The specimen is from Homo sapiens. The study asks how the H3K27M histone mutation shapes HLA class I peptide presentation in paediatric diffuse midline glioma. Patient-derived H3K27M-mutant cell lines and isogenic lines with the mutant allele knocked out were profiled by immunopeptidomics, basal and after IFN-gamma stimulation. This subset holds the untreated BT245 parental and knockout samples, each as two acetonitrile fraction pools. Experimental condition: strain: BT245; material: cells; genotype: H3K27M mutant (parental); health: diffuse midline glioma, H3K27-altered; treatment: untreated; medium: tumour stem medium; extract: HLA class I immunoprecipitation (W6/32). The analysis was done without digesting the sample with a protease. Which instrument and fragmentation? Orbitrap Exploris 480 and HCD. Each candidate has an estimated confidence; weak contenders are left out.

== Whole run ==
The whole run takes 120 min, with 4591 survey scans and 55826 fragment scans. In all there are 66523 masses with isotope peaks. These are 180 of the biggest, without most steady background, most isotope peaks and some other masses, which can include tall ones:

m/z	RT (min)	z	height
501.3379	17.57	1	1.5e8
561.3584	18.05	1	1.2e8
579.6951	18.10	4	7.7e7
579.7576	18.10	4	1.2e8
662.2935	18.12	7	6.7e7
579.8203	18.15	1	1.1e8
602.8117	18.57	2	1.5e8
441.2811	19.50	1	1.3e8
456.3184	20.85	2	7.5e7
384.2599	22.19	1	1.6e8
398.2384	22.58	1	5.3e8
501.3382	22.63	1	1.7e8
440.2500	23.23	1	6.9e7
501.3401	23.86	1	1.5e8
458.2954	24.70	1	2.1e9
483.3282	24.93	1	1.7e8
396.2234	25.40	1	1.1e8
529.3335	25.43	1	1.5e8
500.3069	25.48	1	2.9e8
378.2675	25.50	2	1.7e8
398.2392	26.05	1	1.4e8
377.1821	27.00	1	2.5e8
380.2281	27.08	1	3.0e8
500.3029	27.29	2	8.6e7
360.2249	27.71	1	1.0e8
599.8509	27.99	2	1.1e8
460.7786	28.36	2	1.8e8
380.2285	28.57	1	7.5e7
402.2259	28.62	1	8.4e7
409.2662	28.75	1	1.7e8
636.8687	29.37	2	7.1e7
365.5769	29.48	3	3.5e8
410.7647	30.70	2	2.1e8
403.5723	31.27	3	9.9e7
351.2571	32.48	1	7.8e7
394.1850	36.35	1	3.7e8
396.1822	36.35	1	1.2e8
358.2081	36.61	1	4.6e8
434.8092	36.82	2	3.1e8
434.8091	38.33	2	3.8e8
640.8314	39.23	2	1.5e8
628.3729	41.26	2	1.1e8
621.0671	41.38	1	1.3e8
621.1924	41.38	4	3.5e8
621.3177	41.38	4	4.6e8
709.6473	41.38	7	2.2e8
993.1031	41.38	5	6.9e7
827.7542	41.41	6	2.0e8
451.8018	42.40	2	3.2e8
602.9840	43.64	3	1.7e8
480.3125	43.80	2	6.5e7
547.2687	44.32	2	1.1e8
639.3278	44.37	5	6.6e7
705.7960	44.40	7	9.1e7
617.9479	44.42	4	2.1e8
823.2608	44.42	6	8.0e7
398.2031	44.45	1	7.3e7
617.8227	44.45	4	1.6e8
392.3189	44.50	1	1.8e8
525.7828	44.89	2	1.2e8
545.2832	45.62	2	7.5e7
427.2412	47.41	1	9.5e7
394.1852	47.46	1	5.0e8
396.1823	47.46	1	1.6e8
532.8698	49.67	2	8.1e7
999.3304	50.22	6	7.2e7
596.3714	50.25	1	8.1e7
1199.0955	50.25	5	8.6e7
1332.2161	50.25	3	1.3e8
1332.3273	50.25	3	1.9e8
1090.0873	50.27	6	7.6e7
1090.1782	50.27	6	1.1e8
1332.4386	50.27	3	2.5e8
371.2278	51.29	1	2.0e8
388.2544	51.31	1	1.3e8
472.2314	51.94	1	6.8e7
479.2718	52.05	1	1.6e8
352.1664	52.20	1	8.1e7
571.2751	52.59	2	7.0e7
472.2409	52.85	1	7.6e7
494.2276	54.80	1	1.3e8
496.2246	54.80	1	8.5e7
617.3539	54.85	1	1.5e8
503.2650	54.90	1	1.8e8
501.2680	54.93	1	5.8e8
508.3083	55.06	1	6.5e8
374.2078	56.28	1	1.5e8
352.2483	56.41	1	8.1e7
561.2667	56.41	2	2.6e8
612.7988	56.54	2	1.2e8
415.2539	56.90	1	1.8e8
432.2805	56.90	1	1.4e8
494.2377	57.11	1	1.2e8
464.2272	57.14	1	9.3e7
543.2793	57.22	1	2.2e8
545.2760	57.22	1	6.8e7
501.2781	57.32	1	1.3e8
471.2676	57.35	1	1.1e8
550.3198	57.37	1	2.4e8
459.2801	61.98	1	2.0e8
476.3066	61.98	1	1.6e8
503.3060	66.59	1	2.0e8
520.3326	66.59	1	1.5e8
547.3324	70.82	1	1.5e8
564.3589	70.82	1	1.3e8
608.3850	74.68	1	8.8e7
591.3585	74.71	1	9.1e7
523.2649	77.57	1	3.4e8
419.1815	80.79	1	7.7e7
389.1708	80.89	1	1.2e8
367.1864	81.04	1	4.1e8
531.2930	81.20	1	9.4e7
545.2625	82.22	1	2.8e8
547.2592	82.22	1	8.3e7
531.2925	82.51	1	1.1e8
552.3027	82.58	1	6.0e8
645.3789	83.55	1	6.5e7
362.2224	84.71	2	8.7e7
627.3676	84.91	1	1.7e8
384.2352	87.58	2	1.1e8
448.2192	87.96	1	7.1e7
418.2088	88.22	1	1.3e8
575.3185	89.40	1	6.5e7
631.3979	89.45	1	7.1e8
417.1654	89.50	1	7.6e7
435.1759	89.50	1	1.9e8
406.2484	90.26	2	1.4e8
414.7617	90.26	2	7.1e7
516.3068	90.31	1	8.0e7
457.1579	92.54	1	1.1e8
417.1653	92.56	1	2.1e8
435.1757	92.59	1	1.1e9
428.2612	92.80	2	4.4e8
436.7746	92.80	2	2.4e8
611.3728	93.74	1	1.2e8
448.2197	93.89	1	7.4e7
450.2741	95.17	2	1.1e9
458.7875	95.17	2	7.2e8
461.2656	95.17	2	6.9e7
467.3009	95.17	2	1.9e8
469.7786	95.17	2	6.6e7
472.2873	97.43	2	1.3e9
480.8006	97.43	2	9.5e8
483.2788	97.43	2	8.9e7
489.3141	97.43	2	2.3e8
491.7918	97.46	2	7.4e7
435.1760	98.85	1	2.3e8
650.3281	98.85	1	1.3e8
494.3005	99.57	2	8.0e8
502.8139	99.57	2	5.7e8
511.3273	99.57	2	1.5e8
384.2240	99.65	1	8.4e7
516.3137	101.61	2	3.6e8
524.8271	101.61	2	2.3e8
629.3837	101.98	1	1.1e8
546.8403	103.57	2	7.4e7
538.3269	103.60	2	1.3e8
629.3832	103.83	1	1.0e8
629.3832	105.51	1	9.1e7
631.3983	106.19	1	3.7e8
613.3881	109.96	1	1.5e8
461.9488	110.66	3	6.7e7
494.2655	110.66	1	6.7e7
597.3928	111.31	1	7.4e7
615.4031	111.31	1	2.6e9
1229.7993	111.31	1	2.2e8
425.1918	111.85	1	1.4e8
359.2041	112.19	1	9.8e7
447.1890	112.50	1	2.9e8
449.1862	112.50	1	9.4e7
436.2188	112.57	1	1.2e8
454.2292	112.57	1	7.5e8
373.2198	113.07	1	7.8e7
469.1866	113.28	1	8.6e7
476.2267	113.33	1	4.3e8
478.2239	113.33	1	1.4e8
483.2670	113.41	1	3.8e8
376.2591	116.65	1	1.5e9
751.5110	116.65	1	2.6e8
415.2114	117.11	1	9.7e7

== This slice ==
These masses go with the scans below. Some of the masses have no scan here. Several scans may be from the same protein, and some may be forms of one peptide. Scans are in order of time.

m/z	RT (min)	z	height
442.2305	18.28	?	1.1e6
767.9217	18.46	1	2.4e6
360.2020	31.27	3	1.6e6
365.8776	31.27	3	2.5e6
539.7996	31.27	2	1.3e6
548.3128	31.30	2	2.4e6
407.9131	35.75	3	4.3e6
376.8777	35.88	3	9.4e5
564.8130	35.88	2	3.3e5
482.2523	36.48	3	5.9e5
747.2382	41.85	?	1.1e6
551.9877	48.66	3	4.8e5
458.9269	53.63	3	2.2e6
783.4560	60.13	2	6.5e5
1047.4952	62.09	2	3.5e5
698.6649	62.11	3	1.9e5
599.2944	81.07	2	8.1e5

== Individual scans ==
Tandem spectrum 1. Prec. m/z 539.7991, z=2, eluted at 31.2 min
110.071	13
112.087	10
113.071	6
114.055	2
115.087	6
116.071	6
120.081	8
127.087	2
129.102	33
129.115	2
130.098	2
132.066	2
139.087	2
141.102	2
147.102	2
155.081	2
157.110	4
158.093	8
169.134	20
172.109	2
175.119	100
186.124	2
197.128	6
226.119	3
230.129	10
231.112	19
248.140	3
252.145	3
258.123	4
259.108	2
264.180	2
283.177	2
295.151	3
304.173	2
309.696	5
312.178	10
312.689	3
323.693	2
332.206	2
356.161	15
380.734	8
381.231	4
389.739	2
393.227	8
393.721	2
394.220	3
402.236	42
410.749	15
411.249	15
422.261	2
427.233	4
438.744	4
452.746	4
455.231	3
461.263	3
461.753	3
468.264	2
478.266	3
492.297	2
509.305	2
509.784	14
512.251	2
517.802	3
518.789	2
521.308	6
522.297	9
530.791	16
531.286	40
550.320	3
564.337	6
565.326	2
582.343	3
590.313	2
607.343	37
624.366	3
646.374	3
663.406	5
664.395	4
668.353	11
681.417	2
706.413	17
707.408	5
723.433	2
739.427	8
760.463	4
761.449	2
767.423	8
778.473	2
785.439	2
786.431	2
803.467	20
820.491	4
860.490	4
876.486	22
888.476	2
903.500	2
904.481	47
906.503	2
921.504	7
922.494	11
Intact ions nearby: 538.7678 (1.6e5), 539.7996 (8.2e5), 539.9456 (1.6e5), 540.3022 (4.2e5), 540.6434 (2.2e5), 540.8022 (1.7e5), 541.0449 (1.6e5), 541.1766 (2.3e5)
Match: (pyro)-QFPVGRVHR
P(correct): 99%
Peak assignments: 175.119: y1 +R, 312.178: y2 +H, 411.249: y3 +V, 624.366: y5 +GR, 312.689: y5^2+, 723.433: y6 +V, 820.491: y7 +P, 410.749: y7^2+, 259.108: b2 +(pyro)-QF, 356.161: b3 +P, 455.231: b4 +V, 512.251: b5 +G, 668.353: b6 +R, 767.423: b7 +V, 904.481: b8 +H, 452.746: b8^2+, 157.110: y1-H2O, 158.093: y1-NH3, 295.151: y2-NH3, 394.220: y3-NH3, 550.320: y4-NH3, 607.343: y5-NH3, 304.173: y5-NH3^2+, 706.413: y6-NH3, 803.467: y7-NH3, 402.236: y7-NH3^2+, 231.112: a2, 427.233: a4, 739.427: a7, 876.486: a8, 530.791: precursor-H2O^2+, 531.286: precursor-NH3^2+, 169.134: internal PV-CO, 197.128: internal PV, 110.071: imm. H, 112.087: imm. R-NH3, 120.081: imm. F, 129.115: imm. R

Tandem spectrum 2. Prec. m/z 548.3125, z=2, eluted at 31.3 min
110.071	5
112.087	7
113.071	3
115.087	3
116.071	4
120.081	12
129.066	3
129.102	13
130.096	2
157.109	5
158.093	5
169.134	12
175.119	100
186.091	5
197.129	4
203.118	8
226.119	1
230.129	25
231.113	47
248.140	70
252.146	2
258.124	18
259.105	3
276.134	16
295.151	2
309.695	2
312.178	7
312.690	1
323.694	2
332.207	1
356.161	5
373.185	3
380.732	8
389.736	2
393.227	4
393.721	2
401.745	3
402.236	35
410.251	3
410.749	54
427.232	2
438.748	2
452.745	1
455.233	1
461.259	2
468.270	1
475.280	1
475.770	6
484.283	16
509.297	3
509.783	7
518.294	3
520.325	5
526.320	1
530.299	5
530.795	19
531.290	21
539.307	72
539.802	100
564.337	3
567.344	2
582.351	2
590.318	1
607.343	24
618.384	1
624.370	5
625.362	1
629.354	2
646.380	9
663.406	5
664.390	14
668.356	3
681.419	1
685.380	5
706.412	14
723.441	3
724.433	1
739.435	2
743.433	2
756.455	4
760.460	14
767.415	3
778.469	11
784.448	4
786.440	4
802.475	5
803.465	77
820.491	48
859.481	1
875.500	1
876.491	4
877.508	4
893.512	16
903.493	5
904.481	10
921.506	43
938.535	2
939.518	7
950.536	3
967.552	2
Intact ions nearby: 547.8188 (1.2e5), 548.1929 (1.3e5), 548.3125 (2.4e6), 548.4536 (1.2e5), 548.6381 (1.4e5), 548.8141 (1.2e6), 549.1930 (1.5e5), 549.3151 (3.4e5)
Compared with scan 1, the neutral mass is about 17.03 Da heavier. The peaks in common include that scan's y1, y2, y5, y5^2+, y6, y7 and y7^2+. Moved by the same mass: that scan's b2 to 276.134, b3 to 373.185, b6 to 685.380, b7 to 784.448, b8 to 921.506.
Match: QFPVGRVHR
P(correct): 99%
Peak assignments: 175.119: y1 +R, 312.178: y2 +H, 567.344: y4 +RV, 624.370: y5 +G, 312.690: y5^2+, 723.441: y6 +V, 820.491: y7 +P, 410.749: y7^2+, 967.552: y8 +F, 484.283: y8^2+, 276.134: b2 +QF, 373.185: b3 +P, 685.380: b6 +VGR, 784.448: b7 +V, 921.506: b8 +H, 461.259: b8^2+, 157.109: y1-H2O, 158.093: y1-NH3, 295.151: y2-NH3, 607.343: y5-NH3, 706.412: y6-NH3, 803.465: y7-NH3, 402.236: y7-NH3^2+, 950.536: y8-NH3, 475.770: y8-NH3^2+, 258.124: b2-H2O, 259.105: b2-NH3, 356.161: b3-NH3, 455.233: b4-NH3, 668.356: b6-NH3, 767.415: b7-NH3, 903.493: b8-H2O, 904.481: b8-NH3, 452.745: b8-NH3^2+, 248.140: a2, 756.455: a7, 893.512: a8, 539.307: precursor-H2O^2+, 539.802: precursor-NH3^2+, 169.134: internal PV-CO, 197.129: internal PV, 410.251: internal PVGR, 646.380: internal PVGRVH, 110.071: imm. H, 112.087: imm. R-NH3, 120.081: imm. F

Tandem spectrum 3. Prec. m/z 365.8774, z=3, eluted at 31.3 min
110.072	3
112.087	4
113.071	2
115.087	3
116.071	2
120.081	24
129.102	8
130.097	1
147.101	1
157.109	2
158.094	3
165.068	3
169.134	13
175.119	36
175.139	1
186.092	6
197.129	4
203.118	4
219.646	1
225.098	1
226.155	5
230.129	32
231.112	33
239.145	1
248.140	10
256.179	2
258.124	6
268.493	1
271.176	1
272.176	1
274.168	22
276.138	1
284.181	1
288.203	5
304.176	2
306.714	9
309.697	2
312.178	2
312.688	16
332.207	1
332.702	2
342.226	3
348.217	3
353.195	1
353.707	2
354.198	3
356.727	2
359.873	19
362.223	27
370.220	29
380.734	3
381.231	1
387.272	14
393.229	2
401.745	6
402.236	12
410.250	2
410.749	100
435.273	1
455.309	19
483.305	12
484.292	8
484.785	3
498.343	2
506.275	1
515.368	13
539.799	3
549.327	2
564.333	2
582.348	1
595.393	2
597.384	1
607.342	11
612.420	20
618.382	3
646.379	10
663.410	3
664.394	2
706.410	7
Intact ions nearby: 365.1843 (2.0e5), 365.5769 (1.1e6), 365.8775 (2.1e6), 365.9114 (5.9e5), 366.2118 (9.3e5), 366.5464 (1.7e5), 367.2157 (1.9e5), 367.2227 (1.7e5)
Same neutral mass as scan 2, at another charge and at about the same time. Recurring here: scan 2's b2, y1, y2, y5^2+ and y7^2+.
Match: QFPVGRVHR
P(correct): 99%
Peak assignments: 175.119: y1 +R, 312.178: y2 +H, 284.181: y4^2+ +RV, 312.688: y5^2+ +G, 362.223: y6^2+ +V, 410.749: y7^2+ +P, 274.168: y7^3+, 276.138: b2 +QF, 157.109: y1-H2O, 158.094: y1-NH3, 607.342: y5-NH3, 304.176: y5-NH3^2+, 706.410: y6-NH3, 353.707: y6-NH3^2+, 402.236: y7-NH3^2+, 258.124: b2-H2O, 248.140: a2, 359.873: precursor-H2O^3+, 169.134: internal PV-CO, 197.129: internal PV, 410.250: internal PVGR, 646.379: internal PVGRVH, 110.072: imm. H, 112.087: imm. R-NH3, 120.081: imm. F
Probable co-eluting peptide: RVNIPKVLR (3+), giving 256.179: b2, 288.203: y2, 370.220: b3, 387.272: y3, 483.305: b4, 515.368: y4, 612.420: y5

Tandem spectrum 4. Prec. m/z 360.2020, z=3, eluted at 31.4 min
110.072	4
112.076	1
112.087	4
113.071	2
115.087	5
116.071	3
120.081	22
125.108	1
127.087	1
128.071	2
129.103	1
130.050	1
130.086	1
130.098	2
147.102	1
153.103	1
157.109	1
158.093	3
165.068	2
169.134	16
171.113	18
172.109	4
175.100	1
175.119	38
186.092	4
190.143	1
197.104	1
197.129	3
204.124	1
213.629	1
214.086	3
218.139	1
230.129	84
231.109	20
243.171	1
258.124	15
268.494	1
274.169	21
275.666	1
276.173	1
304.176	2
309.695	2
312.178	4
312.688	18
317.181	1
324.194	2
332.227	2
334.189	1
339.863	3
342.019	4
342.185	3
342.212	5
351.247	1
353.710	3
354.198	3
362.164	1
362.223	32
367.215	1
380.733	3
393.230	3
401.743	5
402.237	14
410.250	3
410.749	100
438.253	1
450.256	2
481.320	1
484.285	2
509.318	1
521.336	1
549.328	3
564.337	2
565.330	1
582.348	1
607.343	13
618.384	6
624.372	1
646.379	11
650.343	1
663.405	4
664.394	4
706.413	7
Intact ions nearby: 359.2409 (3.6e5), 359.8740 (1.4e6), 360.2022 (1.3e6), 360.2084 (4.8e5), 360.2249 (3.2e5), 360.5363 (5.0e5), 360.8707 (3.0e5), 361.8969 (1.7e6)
Same neutral mass as scan 1, in a different charge state and at about the same time. Recurring here: scan 1's y1, y2, y5, y5^2+ and y7^2+.
Match: (pyro)-QFPVGRVHR
P(correct): 99%
Peak assignments: 175.119: y1 +R, 312.178: y2 +H, 624.372: y5 +GRV, 312.688: y5^2+, 362.223: y6^2+ +V, 410.749: y7^2+ +P, 274.169: y7^3+, 484.285: y8^2+ +F, 157.109: y1-H2O, 158.093: y1-NH3, 275.666: y4-NH3^2+, 607.343: y5-NH3, 304.176: y5-NH3^2+, 706.413: y6-NH3, 353.710: y6-NH3^2+, 402.237: y7-NH3^2+, 650.343: b6-H2O, 354.198: precursor-H2O^3+, 169.134: internal PV-CO, 197.129: internal PV, 410.250: internal PVGR, 450.256: internal GRVH, 509.318: internal PVGRV, 646.379: internal PVGRVH, 110.072: imm. H, 112.087: imm. R-NH3, 120.081: imm. F

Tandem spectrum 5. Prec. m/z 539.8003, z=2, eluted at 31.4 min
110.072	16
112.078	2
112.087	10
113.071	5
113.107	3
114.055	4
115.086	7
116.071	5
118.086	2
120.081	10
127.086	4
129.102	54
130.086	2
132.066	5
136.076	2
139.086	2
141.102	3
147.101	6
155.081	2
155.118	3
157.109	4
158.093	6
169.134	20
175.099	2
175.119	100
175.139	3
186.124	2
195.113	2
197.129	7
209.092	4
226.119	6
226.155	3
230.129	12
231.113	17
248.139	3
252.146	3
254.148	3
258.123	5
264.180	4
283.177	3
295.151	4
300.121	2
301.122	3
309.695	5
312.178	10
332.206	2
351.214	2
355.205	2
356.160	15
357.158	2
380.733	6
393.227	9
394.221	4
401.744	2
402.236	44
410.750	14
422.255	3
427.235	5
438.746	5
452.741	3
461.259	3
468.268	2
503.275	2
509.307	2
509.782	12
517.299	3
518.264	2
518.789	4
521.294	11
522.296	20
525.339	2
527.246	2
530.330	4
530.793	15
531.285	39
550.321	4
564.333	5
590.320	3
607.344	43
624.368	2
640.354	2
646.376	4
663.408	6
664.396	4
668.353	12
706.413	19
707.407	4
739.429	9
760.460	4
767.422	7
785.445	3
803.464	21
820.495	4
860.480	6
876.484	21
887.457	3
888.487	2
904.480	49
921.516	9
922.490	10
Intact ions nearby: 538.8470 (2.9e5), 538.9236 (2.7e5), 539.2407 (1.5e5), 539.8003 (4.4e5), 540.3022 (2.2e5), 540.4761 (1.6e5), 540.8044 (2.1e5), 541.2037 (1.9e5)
The same neutral mass as scan 4, at another charge and at about the same time. Shared peaks include that scan's y1, y2, y5 and y7^2+.
Match: (pyro)-QFPVGRVHR
P(correct): 99%
Peak assignments: 175.119: y1 +R, 312.178: y2 +H, 624.368: y5 +GRV, 820.495: y7 +PV, 410.750: y7^2+, 356.160: b3 +(pyro)-QFP, 668.353: b6 +VGR, 767.422: b7 +V, 904.480: b8 +H, 452.741: b8^2+, 157.109: y1-H2O, 158.093: y1-NH3, 295.151: y2-NH3, 394.221: y3-NH3, 550.321: y4-NH3, 607.344: y5-NH3, 706.413: y6-NH3, 803.464: y7-NH3, 402.236: y7-NH3^2+, 887.457: b8-NH3, 231.113: a2, 640.354: a6, 739.429: a7, 876.484: a8, 530.793: precursor-H2O^2+, 531.285: precursor-NH3^2+, 169.134: internal PV-CO, 197.129: internal PV, 254.148: internal PVG, 646.376: internal PVGRVH, 110.072: imm. H, 112.087: imm. R-NH3, 120.081: imm. F

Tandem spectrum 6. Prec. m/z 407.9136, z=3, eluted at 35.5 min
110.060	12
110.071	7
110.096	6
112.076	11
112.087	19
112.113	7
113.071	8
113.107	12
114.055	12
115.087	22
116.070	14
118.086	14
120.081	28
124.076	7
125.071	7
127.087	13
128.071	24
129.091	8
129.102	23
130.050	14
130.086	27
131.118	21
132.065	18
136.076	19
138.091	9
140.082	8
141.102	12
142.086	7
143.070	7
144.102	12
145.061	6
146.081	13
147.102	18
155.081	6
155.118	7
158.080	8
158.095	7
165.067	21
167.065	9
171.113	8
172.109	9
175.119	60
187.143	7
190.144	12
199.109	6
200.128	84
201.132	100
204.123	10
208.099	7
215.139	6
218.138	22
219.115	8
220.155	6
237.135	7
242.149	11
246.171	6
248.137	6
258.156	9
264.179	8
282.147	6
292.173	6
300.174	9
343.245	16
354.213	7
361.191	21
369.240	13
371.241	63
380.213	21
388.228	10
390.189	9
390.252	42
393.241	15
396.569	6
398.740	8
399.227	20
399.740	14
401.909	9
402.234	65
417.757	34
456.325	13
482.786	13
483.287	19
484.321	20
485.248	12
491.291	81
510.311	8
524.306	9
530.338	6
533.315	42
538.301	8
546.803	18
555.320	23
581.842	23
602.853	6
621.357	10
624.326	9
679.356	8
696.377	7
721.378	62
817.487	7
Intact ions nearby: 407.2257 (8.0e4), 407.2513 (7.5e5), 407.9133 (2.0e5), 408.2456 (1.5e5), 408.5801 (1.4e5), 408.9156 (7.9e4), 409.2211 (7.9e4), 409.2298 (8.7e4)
Match: RTLIPRYFR
P(correct): 99%
Peak assignments: 175.119: y1 +R, 485.248: y3 +YF, 482.786: y7^2+, 533.315: y8^2+ +T, 258.156: b2 +RT, 371.241: b3 +L, 484.321: b4 +I, 369.240: b6^2+ +PR, 524.306: b8^2+ +YF, 158.095: y1-NH3, 624.326: y4-NH3, 721.378: y5-NH3, 361.191: y5-NH3^2+, 354.213: b3-NH3, 343.245: a3, 456.325: a4, 401.909: precursor-H2O^3+, 402.234: precursor-NH3^3+, 112.087: imm. R-NH3, 120.081: imm. F, 136.076: imm. Y

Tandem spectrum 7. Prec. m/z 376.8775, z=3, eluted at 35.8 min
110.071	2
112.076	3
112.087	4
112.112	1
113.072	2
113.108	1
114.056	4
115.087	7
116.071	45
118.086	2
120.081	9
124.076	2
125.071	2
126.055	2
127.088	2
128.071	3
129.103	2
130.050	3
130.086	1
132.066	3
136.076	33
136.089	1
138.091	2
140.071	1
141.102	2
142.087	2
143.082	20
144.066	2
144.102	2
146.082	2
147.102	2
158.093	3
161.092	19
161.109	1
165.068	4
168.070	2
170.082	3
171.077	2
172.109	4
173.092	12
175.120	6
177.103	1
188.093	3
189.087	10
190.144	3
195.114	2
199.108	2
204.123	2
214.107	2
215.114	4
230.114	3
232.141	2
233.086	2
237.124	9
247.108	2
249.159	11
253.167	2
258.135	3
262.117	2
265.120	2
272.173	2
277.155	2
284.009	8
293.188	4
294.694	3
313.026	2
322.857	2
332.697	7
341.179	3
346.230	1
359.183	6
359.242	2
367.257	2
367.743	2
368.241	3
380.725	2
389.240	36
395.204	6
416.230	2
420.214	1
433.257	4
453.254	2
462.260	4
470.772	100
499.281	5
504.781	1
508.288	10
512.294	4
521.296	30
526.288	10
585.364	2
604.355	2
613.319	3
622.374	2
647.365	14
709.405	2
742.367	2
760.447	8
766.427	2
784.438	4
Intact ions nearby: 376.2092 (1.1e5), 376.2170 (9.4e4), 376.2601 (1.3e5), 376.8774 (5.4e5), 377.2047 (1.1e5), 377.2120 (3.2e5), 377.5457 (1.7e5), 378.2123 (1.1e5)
Match: STYIRLYGR
P(correct): 99%
Peak assignments: 175.120: y1 +R, 232.141: y2 +G, 395.204: y3 +Y, 508.288: y4 +L, 332.697: y5^2+ +R, 389.240: y6^2+ +I, 470.772: y7^2+ +Y, 521.296: y8^2+ +T, 189.087: b2 +ST, 158.093: y1-NH3, 215.114: y2-NH3, 647.365: y5-NH3, 760.447: y6-NH3, 380.725: y6-NH3^2+, 462.260: y7-NH3^2+, 512.294: y8-H2O^2+, 171.077: b2-H2O, 161.092: a2, 237.124: internal TY-CO, 247.108: internal TY-H2O, 249.159: internal YI-CO, 265.120: internal TY, 277.155: internal YI, 433.257: internal YIR, 112.087: imm. R-NH3, 136.076: imm. Y

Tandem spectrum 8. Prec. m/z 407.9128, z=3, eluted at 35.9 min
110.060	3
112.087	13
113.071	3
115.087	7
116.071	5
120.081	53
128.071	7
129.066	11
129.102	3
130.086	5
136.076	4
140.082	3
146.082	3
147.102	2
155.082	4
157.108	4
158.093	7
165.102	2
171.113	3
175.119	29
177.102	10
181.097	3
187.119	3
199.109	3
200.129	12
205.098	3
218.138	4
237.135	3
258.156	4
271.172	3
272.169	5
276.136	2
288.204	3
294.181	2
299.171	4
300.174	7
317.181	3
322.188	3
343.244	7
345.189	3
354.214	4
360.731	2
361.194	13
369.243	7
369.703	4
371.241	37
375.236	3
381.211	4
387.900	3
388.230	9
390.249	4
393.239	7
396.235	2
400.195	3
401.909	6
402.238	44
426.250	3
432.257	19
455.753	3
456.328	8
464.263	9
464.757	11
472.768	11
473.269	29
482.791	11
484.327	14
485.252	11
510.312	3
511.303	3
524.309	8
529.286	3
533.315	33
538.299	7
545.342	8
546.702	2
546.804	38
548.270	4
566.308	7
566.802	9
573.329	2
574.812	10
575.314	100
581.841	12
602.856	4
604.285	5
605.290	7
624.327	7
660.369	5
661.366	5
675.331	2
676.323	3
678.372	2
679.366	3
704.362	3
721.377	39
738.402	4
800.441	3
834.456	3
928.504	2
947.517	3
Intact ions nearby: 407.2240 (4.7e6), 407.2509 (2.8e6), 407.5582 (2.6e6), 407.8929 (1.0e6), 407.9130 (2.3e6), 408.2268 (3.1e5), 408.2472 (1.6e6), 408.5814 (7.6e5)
The same precursor as scan 6 and at about the same time. The peaks in common include that scan's b3, b4, b6^2+, b8^2+, y1, y3, y7^2+ and y8^2+.
Match: RTLIPRYFR
P(correct): 99%
Peak assignments: 175.119: y1 +R, 322.188: y2 +F, 485.252: y3 +Y, 738.402: y5 +PR, 369.703: y5^2+, 426.250: y6^2+ +I, 482.791: y7^2+ +L, 533.315: y8^2+ +T, 258.156: b2 +RT, 371.241: b3 +L, 484.327: b4 +I, 369.243: b6^2+ +PR, 524.309: b8^2+ +YF, 157.108: y1-H2O, 158.093: y1-NH3, 624.327: y4-NH3, 721.377: y5-NH3, 361.194: y5-NH3^2+, 834.456: y6-NH3, 354.214: b3-NH3, 360.731: b6-NH3^2+, 343.244: a3, 456.328: a4, 401.909: precursor-H2O^3+, 402.238: precursor-NH3^3+, 112.087: imm. R-NH3, 120.081: imm. F, 136.076: imm. Y

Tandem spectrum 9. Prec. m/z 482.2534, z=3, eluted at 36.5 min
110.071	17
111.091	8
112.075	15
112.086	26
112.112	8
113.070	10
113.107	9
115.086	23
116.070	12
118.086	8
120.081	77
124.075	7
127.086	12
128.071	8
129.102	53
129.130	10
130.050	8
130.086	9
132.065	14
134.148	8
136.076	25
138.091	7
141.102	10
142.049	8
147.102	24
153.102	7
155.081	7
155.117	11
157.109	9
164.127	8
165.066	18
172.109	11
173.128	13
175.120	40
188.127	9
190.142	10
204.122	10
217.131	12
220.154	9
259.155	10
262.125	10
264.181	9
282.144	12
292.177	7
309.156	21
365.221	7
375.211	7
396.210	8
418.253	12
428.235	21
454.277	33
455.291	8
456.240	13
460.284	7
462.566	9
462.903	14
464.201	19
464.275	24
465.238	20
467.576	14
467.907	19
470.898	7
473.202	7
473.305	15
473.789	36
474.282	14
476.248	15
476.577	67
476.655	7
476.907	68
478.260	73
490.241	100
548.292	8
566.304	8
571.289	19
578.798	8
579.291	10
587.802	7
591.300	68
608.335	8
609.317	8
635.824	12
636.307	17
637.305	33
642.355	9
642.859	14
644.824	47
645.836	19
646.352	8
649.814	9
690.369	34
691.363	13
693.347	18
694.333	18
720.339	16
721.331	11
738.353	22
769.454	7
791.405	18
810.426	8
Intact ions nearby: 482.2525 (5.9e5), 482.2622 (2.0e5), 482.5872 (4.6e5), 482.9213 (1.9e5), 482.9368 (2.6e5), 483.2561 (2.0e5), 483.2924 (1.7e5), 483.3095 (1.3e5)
Match: RFADFTVYRNR
P(correct): 99%
Peak assignments: 175.120: y1 +R, 608.335: y4 +YRN, 478.260: y7^2+ +FTV, 571.289: y9^2+ +AD, 644.824: y10^2+ +F, 375.211: b3 +RFA, 490.241: b4 +D, 637.305: b5 +F, 738.353: b6 +T, 578.798: b9^2+ +VYR, 635.824: b10^2+ +N, 157.109: y1-H2O, 428.235: y3-NH3, 591.300: y4-NH3, 690.369: y5-NH3, 791.405: y6-NH3, 396.210: y6-NH3^2+, 636.307: y10-NH3^2+, 720.339: b6-H2O, 721.331: b6-NH3, 609.317: a5, 476.248: precursor-H2O^3+, 476.577: precursor-NH3^3+, 112.086: imm. R-NH3, 120.081: imm. F, 136.076: imm. Y, 476.907: precursor-NH3^3+ M+1

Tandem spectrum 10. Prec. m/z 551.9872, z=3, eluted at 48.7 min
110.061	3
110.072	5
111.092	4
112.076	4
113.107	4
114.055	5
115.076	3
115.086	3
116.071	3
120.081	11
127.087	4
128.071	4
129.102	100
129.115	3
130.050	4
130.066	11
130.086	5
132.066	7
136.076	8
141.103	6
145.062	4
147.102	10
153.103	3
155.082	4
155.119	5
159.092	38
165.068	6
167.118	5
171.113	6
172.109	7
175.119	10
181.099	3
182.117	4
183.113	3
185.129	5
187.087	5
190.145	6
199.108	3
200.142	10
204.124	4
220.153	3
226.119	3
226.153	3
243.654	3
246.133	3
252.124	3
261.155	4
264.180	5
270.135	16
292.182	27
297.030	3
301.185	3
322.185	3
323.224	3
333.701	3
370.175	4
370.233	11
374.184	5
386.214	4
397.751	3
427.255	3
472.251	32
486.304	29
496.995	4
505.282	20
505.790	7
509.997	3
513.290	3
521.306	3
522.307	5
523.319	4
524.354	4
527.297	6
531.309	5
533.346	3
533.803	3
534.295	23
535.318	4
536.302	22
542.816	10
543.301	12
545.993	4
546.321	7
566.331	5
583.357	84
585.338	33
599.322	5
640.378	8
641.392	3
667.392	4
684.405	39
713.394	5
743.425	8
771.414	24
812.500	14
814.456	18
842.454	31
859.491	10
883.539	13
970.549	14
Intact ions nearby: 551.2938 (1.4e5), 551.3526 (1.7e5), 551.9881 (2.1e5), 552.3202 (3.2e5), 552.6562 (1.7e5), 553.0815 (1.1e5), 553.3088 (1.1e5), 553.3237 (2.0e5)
Match: RLSDIWAKTPPITR
P(correct): 99%
Peak assignments: 175.119: y1 +R, 486.304: y4 +PIT, 243.654: y4^2+, 583.357: y5 +P, 292.182: y5^2+, 684.405: y6 +T, 812.500: y7 +K, 883.539: y8 +A, 472.251: b4, 585.338: b5 +I, 771.414: b6 +W, 386.214: b6^2+, 842.454: b7 +A, 970.549: b8 +K, 536.302: b9^2+ +T, 566.331: y5-NH3, 333.701: y6-H2O^2+, 397.751: y7-H2O^2+, 127.087: b2-NH3^2+, 527.297: b9-H2O^2+, 129.115: a1, 743.425: a6, 814.456: a7, 171.113: internal TP-CO, 181.099: internal TP-H2O, 199.108: internal TP, 301.185: internal AKT, 159.092: imm. W

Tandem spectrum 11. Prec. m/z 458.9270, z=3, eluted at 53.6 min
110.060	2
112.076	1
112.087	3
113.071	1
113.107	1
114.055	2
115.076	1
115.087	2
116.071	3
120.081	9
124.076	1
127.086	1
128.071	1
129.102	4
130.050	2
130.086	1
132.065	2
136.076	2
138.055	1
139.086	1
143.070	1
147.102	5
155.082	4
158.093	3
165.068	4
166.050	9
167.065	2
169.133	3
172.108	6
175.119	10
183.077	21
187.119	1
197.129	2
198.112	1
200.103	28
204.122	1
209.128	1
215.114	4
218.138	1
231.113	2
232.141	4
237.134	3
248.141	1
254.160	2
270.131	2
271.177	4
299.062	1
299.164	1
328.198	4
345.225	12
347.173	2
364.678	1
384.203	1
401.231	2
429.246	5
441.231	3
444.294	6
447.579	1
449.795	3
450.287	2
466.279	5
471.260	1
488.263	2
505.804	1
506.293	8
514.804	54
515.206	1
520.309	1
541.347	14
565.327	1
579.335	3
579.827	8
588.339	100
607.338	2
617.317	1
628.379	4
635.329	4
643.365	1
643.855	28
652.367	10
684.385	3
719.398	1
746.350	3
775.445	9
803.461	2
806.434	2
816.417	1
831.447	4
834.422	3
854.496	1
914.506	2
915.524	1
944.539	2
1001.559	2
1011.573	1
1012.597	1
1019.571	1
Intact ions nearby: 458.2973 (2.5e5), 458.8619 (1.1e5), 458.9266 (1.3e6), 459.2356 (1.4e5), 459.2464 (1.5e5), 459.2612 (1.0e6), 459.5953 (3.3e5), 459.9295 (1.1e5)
Match: AQFPRFSPVLGR
P(correct): 99%
Peak assignments: 175.119: y1 +R, 232.141: y2 +G, 345.225: y3 +L, 444.294: y4 +V, 541.347: y5 +P, 271.177: y5^2+, 628.379: y6 +S, 775.445: y7 +F, 466.279: y8^2+ +R, 514.804: y9^2+ +P, 588.339: y10^2+ +F, 652.367: y11^2+ +Q, 200.103: b2 +AQ, 347.173: b3 +F, 834.422: b7, 158.093: y1-NH3, 215.114: y2-NH3, 328.198: y3-NH3, 1011.573: y9-NH3, 505.804: y9-H2O^2+, 506.293: y9-NH3^2+, 579.335: y10-H2O^2+, 579.827: y10-NH3^2+, 643.365: y11-H2O^2+, 643.855: y11-NH3^2+, 183.077: b2-NH3, 816.417: b7-H2O, 172.108: a2, 806.434: a7, 169.133: internal PV-CO, 197.129: internal PV, 254.160: internal PR, 401.231: internal FPR, 488.263: internal PRFS, 684.385: internal PRFSPV, 112.087: imm. R-NH3, 120.081: imm. F

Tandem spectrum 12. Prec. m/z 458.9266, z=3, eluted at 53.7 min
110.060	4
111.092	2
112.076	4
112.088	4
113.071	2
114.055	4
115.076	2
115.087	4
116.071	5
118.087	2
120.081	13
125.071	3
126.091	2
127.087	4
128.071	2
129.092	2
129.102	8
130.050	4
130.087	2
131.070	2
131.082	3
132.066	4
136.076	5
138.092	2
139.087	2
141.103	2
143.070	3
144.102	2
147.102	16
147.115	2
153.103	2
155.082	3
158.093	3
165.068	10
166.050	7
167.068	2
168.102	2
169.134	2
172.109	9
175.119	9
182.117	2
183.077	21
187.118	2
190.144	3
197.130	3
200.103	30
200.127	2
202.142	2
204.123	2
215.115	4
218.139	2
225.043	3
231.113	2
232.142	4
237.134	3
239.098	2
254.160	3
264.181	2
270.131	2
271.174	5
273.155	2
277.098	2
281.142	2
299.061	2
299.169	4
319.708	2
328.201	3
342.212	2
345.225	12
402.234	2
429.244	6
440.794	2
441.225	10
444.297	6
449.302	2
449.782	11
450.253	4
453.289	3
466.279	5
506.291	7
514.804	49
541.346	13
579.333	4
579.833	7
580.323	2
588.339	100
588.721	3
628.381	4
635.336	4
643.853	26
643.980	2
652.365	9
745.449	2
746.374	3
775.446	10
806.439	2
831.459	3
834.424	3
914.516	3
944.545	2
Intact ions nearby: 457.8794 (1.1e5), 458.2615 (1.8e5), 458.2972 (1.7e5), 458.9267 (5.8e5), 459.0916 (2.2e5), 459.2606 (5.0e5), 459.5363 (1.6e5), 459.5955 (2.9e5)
Same precursor as scan 11 and at about the same time. Recurring here: that scan's y5, y5^2+, y6, y7, y8^2+, y9^2+, y10^2+ and y11^2+.
Match: AQFPRFSPVLGR
P(correct): 99%
Peak assignments: 175.119: y1 +R, 232.142: y2 +G, 345.225: y3 +L, 444.297: y4 +V, 541.346: y5 +P, 271.174: y5^2+, 628.381: y6 +S, 775.446: y7 +F, 466.279: y8^2+ +R, 514.804: y9^2+ +P, 588.339: y10^2+ +F, 652.365: y11^2+ +Q, 200.103: b2 +AQ, 834.424: b7, 158.093: y1-NH3, 215.115: y2-NH3, 328.201: y3-NH3, 914.516: y8-NH3, 506.291: y9-NH3^2+, 579.333: y10-H2O^2+, 643.853: y11-NH3^2+, 183.077: b2-NH3, 172.109: a2, 169.134: internal PV-CO, 197.130: internal PV, 254.160: internal PR, 112.088: imm. R-NH3, 120.081: imm. F

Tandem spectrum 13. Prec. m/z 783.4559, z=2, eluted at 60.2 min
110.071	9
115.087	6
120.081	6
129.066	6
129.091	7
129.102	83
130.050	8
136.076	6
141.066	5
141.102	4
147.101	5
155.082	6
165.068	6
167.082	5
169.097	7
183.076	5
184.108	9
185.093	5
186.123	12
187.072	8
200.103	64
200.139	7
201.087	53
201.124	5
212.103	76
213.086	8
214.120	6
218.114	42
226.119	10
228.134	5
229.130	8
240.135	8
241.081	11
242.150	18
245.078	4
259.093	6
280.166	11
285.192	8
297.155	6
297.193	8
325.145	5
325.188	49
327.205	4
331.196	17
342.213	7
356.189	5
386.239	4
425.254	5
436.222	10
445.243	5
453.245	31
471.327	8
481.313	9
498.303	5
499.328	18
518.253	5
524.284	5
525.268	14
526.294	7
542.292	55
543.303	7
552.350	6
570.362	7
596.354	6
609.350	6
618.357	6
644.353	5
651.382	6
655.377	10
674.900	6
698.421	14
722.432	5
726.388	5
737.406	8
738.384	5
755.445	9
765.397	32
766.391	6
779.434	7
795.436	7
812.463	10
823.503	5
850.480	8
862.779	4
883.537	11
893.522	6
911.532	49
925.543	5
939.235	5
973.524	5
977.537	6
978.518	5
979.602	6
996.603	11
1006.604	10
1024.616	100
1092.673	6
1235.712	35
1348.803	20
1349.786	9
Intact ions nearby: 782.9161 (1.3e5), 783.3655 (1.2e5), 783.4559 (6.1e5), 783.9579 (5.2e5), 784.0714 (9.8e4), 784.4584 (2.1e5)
Match: GKVTIAQGGVLPNIQA
P(correct): 99%
Peak assignments: 218.114: y2 +QA, 331.196: y3 +I, 445.243: y4 +N, 542.292: y5 +P, 655.377: y6 +L, 186.123: b2 +GK, 285.192: b3 +V, 386.239: b4 +T, 499.328: b5 +I, 570.362: b6 +A, 698.421: b7 +Q, 755.445: b8 +G, 812.463: b9 +G, 911.532: b10 +V, 1024.616: b11 +L, 1235.712: b13 +PN, 618.357: b13^2+, 1348.803: b14 +I, 674.900: b14^2+, 200.103: y2-H2O, 201.087: y2-NH3, 525.268: y5-NH3, 169.097: b2-NH3, 481.313: b5-H2O, 552.350: b6-H2O, 795.436: b9-NH3, 893.522: b10-H2O, 1006.604: b11-H2O, 609.350: b13-H2O^2+, 471.327: a5, 883.537: a10, 184.108: internal PN-CO, 200.139: internal NI-CO, 201.124: internal VT, 212.103: internal PN, 214.120: internal GGV, 228.134: internal NI, 242.150: internal IQ, 325.188: internal LPN, 327.205: internal GGVL, 453.245: internal PNIQ

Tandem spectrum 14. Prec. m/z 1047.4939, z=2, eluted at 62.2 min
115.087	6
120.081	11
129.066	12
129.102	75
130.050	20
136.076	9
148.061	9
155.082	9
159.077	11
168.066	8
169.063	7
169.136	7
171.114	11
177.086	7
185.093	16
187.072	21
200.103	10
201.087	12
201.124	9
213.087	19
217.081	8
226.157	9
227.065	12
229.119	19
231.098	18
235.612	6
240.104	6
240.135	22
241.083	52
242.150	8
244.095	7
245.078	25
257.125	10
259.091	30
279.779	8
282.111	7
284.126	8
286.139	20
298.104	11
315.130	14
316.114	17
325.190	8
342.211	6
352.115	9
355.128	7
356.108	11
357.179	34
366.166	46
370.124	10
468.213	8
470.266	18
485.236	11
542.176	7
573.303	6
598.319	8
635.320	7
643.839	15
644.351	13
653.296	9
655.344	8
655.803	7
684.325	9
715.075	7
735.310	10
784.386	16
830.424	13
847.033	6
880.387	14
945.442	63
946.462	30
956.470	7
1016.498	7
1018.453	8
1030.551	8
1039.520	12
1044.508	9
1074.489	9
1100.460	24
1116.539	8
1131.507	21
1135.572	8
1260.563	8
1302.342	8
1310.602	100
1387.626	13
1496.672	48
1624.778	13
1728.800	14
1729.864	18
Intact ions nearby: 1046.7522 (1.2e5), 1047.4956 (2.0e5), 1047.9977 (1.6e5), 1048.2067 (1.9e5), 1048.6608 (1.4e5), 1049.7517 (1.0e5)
Match: LDIGAQGEPLGYRQDDPSY
P(correct): 90%
Peak assignments: 366.166: y3 +PSY, 880.387: y7, 1100.460: y9 +GY, 1310.602: y11 +PL, 655.803: y11^2+, 1496.672: y13 +GE, 229.119: b2 +LD, 470.266: b5 +IGA, 598.319: b6 +Q, 655.344: b7 +G, 784.386: b8 +E, 1728.800: b16, 201.124: a2, 242.150: internal IGA, 257.125: internal GAQ, 284.126: internal GEP, 286.139: internal DIG, 315.130: internal QGE, 357.179: internal DIGA, 136.076: imm. Y

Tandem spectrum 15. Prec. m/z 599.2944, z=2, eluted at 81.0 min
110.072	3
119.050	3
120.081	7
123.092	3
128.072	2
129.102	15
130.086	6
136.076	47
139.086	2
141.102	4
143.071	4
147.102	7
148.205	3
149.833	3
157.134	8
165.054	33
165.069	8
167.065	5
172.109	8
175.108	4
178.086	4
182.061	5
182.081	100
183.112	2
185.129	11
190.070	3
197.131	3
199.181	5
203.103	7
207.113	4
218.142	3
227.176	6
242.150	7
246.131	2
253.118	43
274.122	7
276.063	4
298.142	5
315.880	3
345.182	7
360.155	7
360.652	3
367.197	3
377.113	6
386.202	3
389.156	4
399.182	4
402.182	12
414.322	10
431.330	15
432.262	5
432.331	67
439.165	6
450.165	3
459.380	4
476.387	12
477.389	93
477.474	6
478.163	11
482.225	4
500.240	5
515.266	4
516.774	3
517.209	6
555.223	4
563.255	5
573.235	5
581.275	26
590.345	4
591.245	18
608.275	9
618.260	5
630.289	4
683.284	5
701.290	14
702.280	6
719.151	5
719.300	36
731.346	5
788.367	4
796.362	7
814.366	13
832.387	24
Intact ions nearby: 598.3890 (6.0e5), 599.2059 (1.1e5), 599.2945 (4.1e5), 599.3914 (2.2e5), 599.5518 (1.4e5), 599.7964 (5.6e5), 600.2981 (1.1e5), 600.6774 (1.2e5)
Match: TTDC(cam)LQILAY
P(correct): 85%
Runners-up: TTDC(cam)LQLLAY [15%]
The I/L forms fit the peaks equally well.
Peak assignments for the leading candidate: 182.081: y1 +Y, 253.118: y2 +A, 203.103: b2 +TT, 478.163: b4 +DC(cam), 591.245: b5 +L, 719.300: b6 +Q, 832.387: b7 +I, 573.235: b5-H2O, 701.290: b6-H2O, 702.280: b6-NH3, 175.108: a2, 450.165: a4, 377.113: internal TDC(cam), 402.182: internal C(cam)LQ, 515.266: internal C(cam)LQI, 517.209: internal DC(cam)LQ, 136.076: imm. Y

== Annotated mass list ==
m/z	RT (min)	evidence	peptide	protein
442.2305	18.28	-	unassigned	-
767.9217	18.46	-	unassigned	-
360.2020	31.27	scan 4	(pyro)-QFPVGRVHR	H2AC7 (or a close relative)
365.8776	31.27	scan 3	QFPVGRVHR	H2AC7 (or a close relative)
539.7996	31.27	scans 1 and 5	(pyro)-QFPVGRVHR	H2AC7 (or a close relative)
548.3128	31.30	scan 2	QFPVGRVHR	H2AC7 (or a close relative)
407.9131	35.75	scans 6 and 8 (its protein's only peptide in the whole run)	RTLIPRYFR	LDB1 (rests on one peptide)
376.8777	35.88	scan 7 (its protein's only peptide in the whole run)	STYIRLYGR	PSME4 (rests on one peptide)
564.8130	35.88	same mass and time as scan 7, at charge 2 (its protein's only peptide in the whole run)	STYIRLYGR	PSME4 (rests on one peptide)
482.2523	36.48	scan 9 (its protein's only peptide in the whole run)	RFADFTVYRNR	AATF (rests on one peptide)
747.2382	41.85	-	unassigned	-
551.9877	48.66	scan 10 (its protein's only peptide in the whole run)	RLSDIWAKTPPITR	DHCR7 (rests on one peptide)
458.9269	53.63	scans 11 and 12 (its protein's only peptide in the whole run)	AQFPRFSPVLGR	AAAS (rests on one peptide)
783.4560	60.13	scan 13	GKVTIAQGGVLPNIQA	H2AC7 (or a close relative)
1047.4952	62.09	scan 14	LDIGAQGEPLGYRQDDPSY	CTNNB1
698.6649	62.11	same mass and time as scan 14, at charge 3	LDIGAQGEPLGYRQDDPSY	CTNNB1
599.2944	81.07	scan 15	TTDC(cam)LQILAY	CTNNB1 (or a close relative)

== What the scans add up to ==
- Scans 1, 2, 3, 4, 5 and 13: 2 peptides of Histone H2A type 1-D (H2AC7, P20671). These scans cover residues 25-33 and 99-114 of its 130 residues. Each could also come from a close relative.
- Scans 14 and 15: 2 peptides of Catenin beta-1 (CTNNB1, P35222). These scans cover residues 297-306 and 698-716 of its 781 residues. 1 of the peptides could also come from a close relative.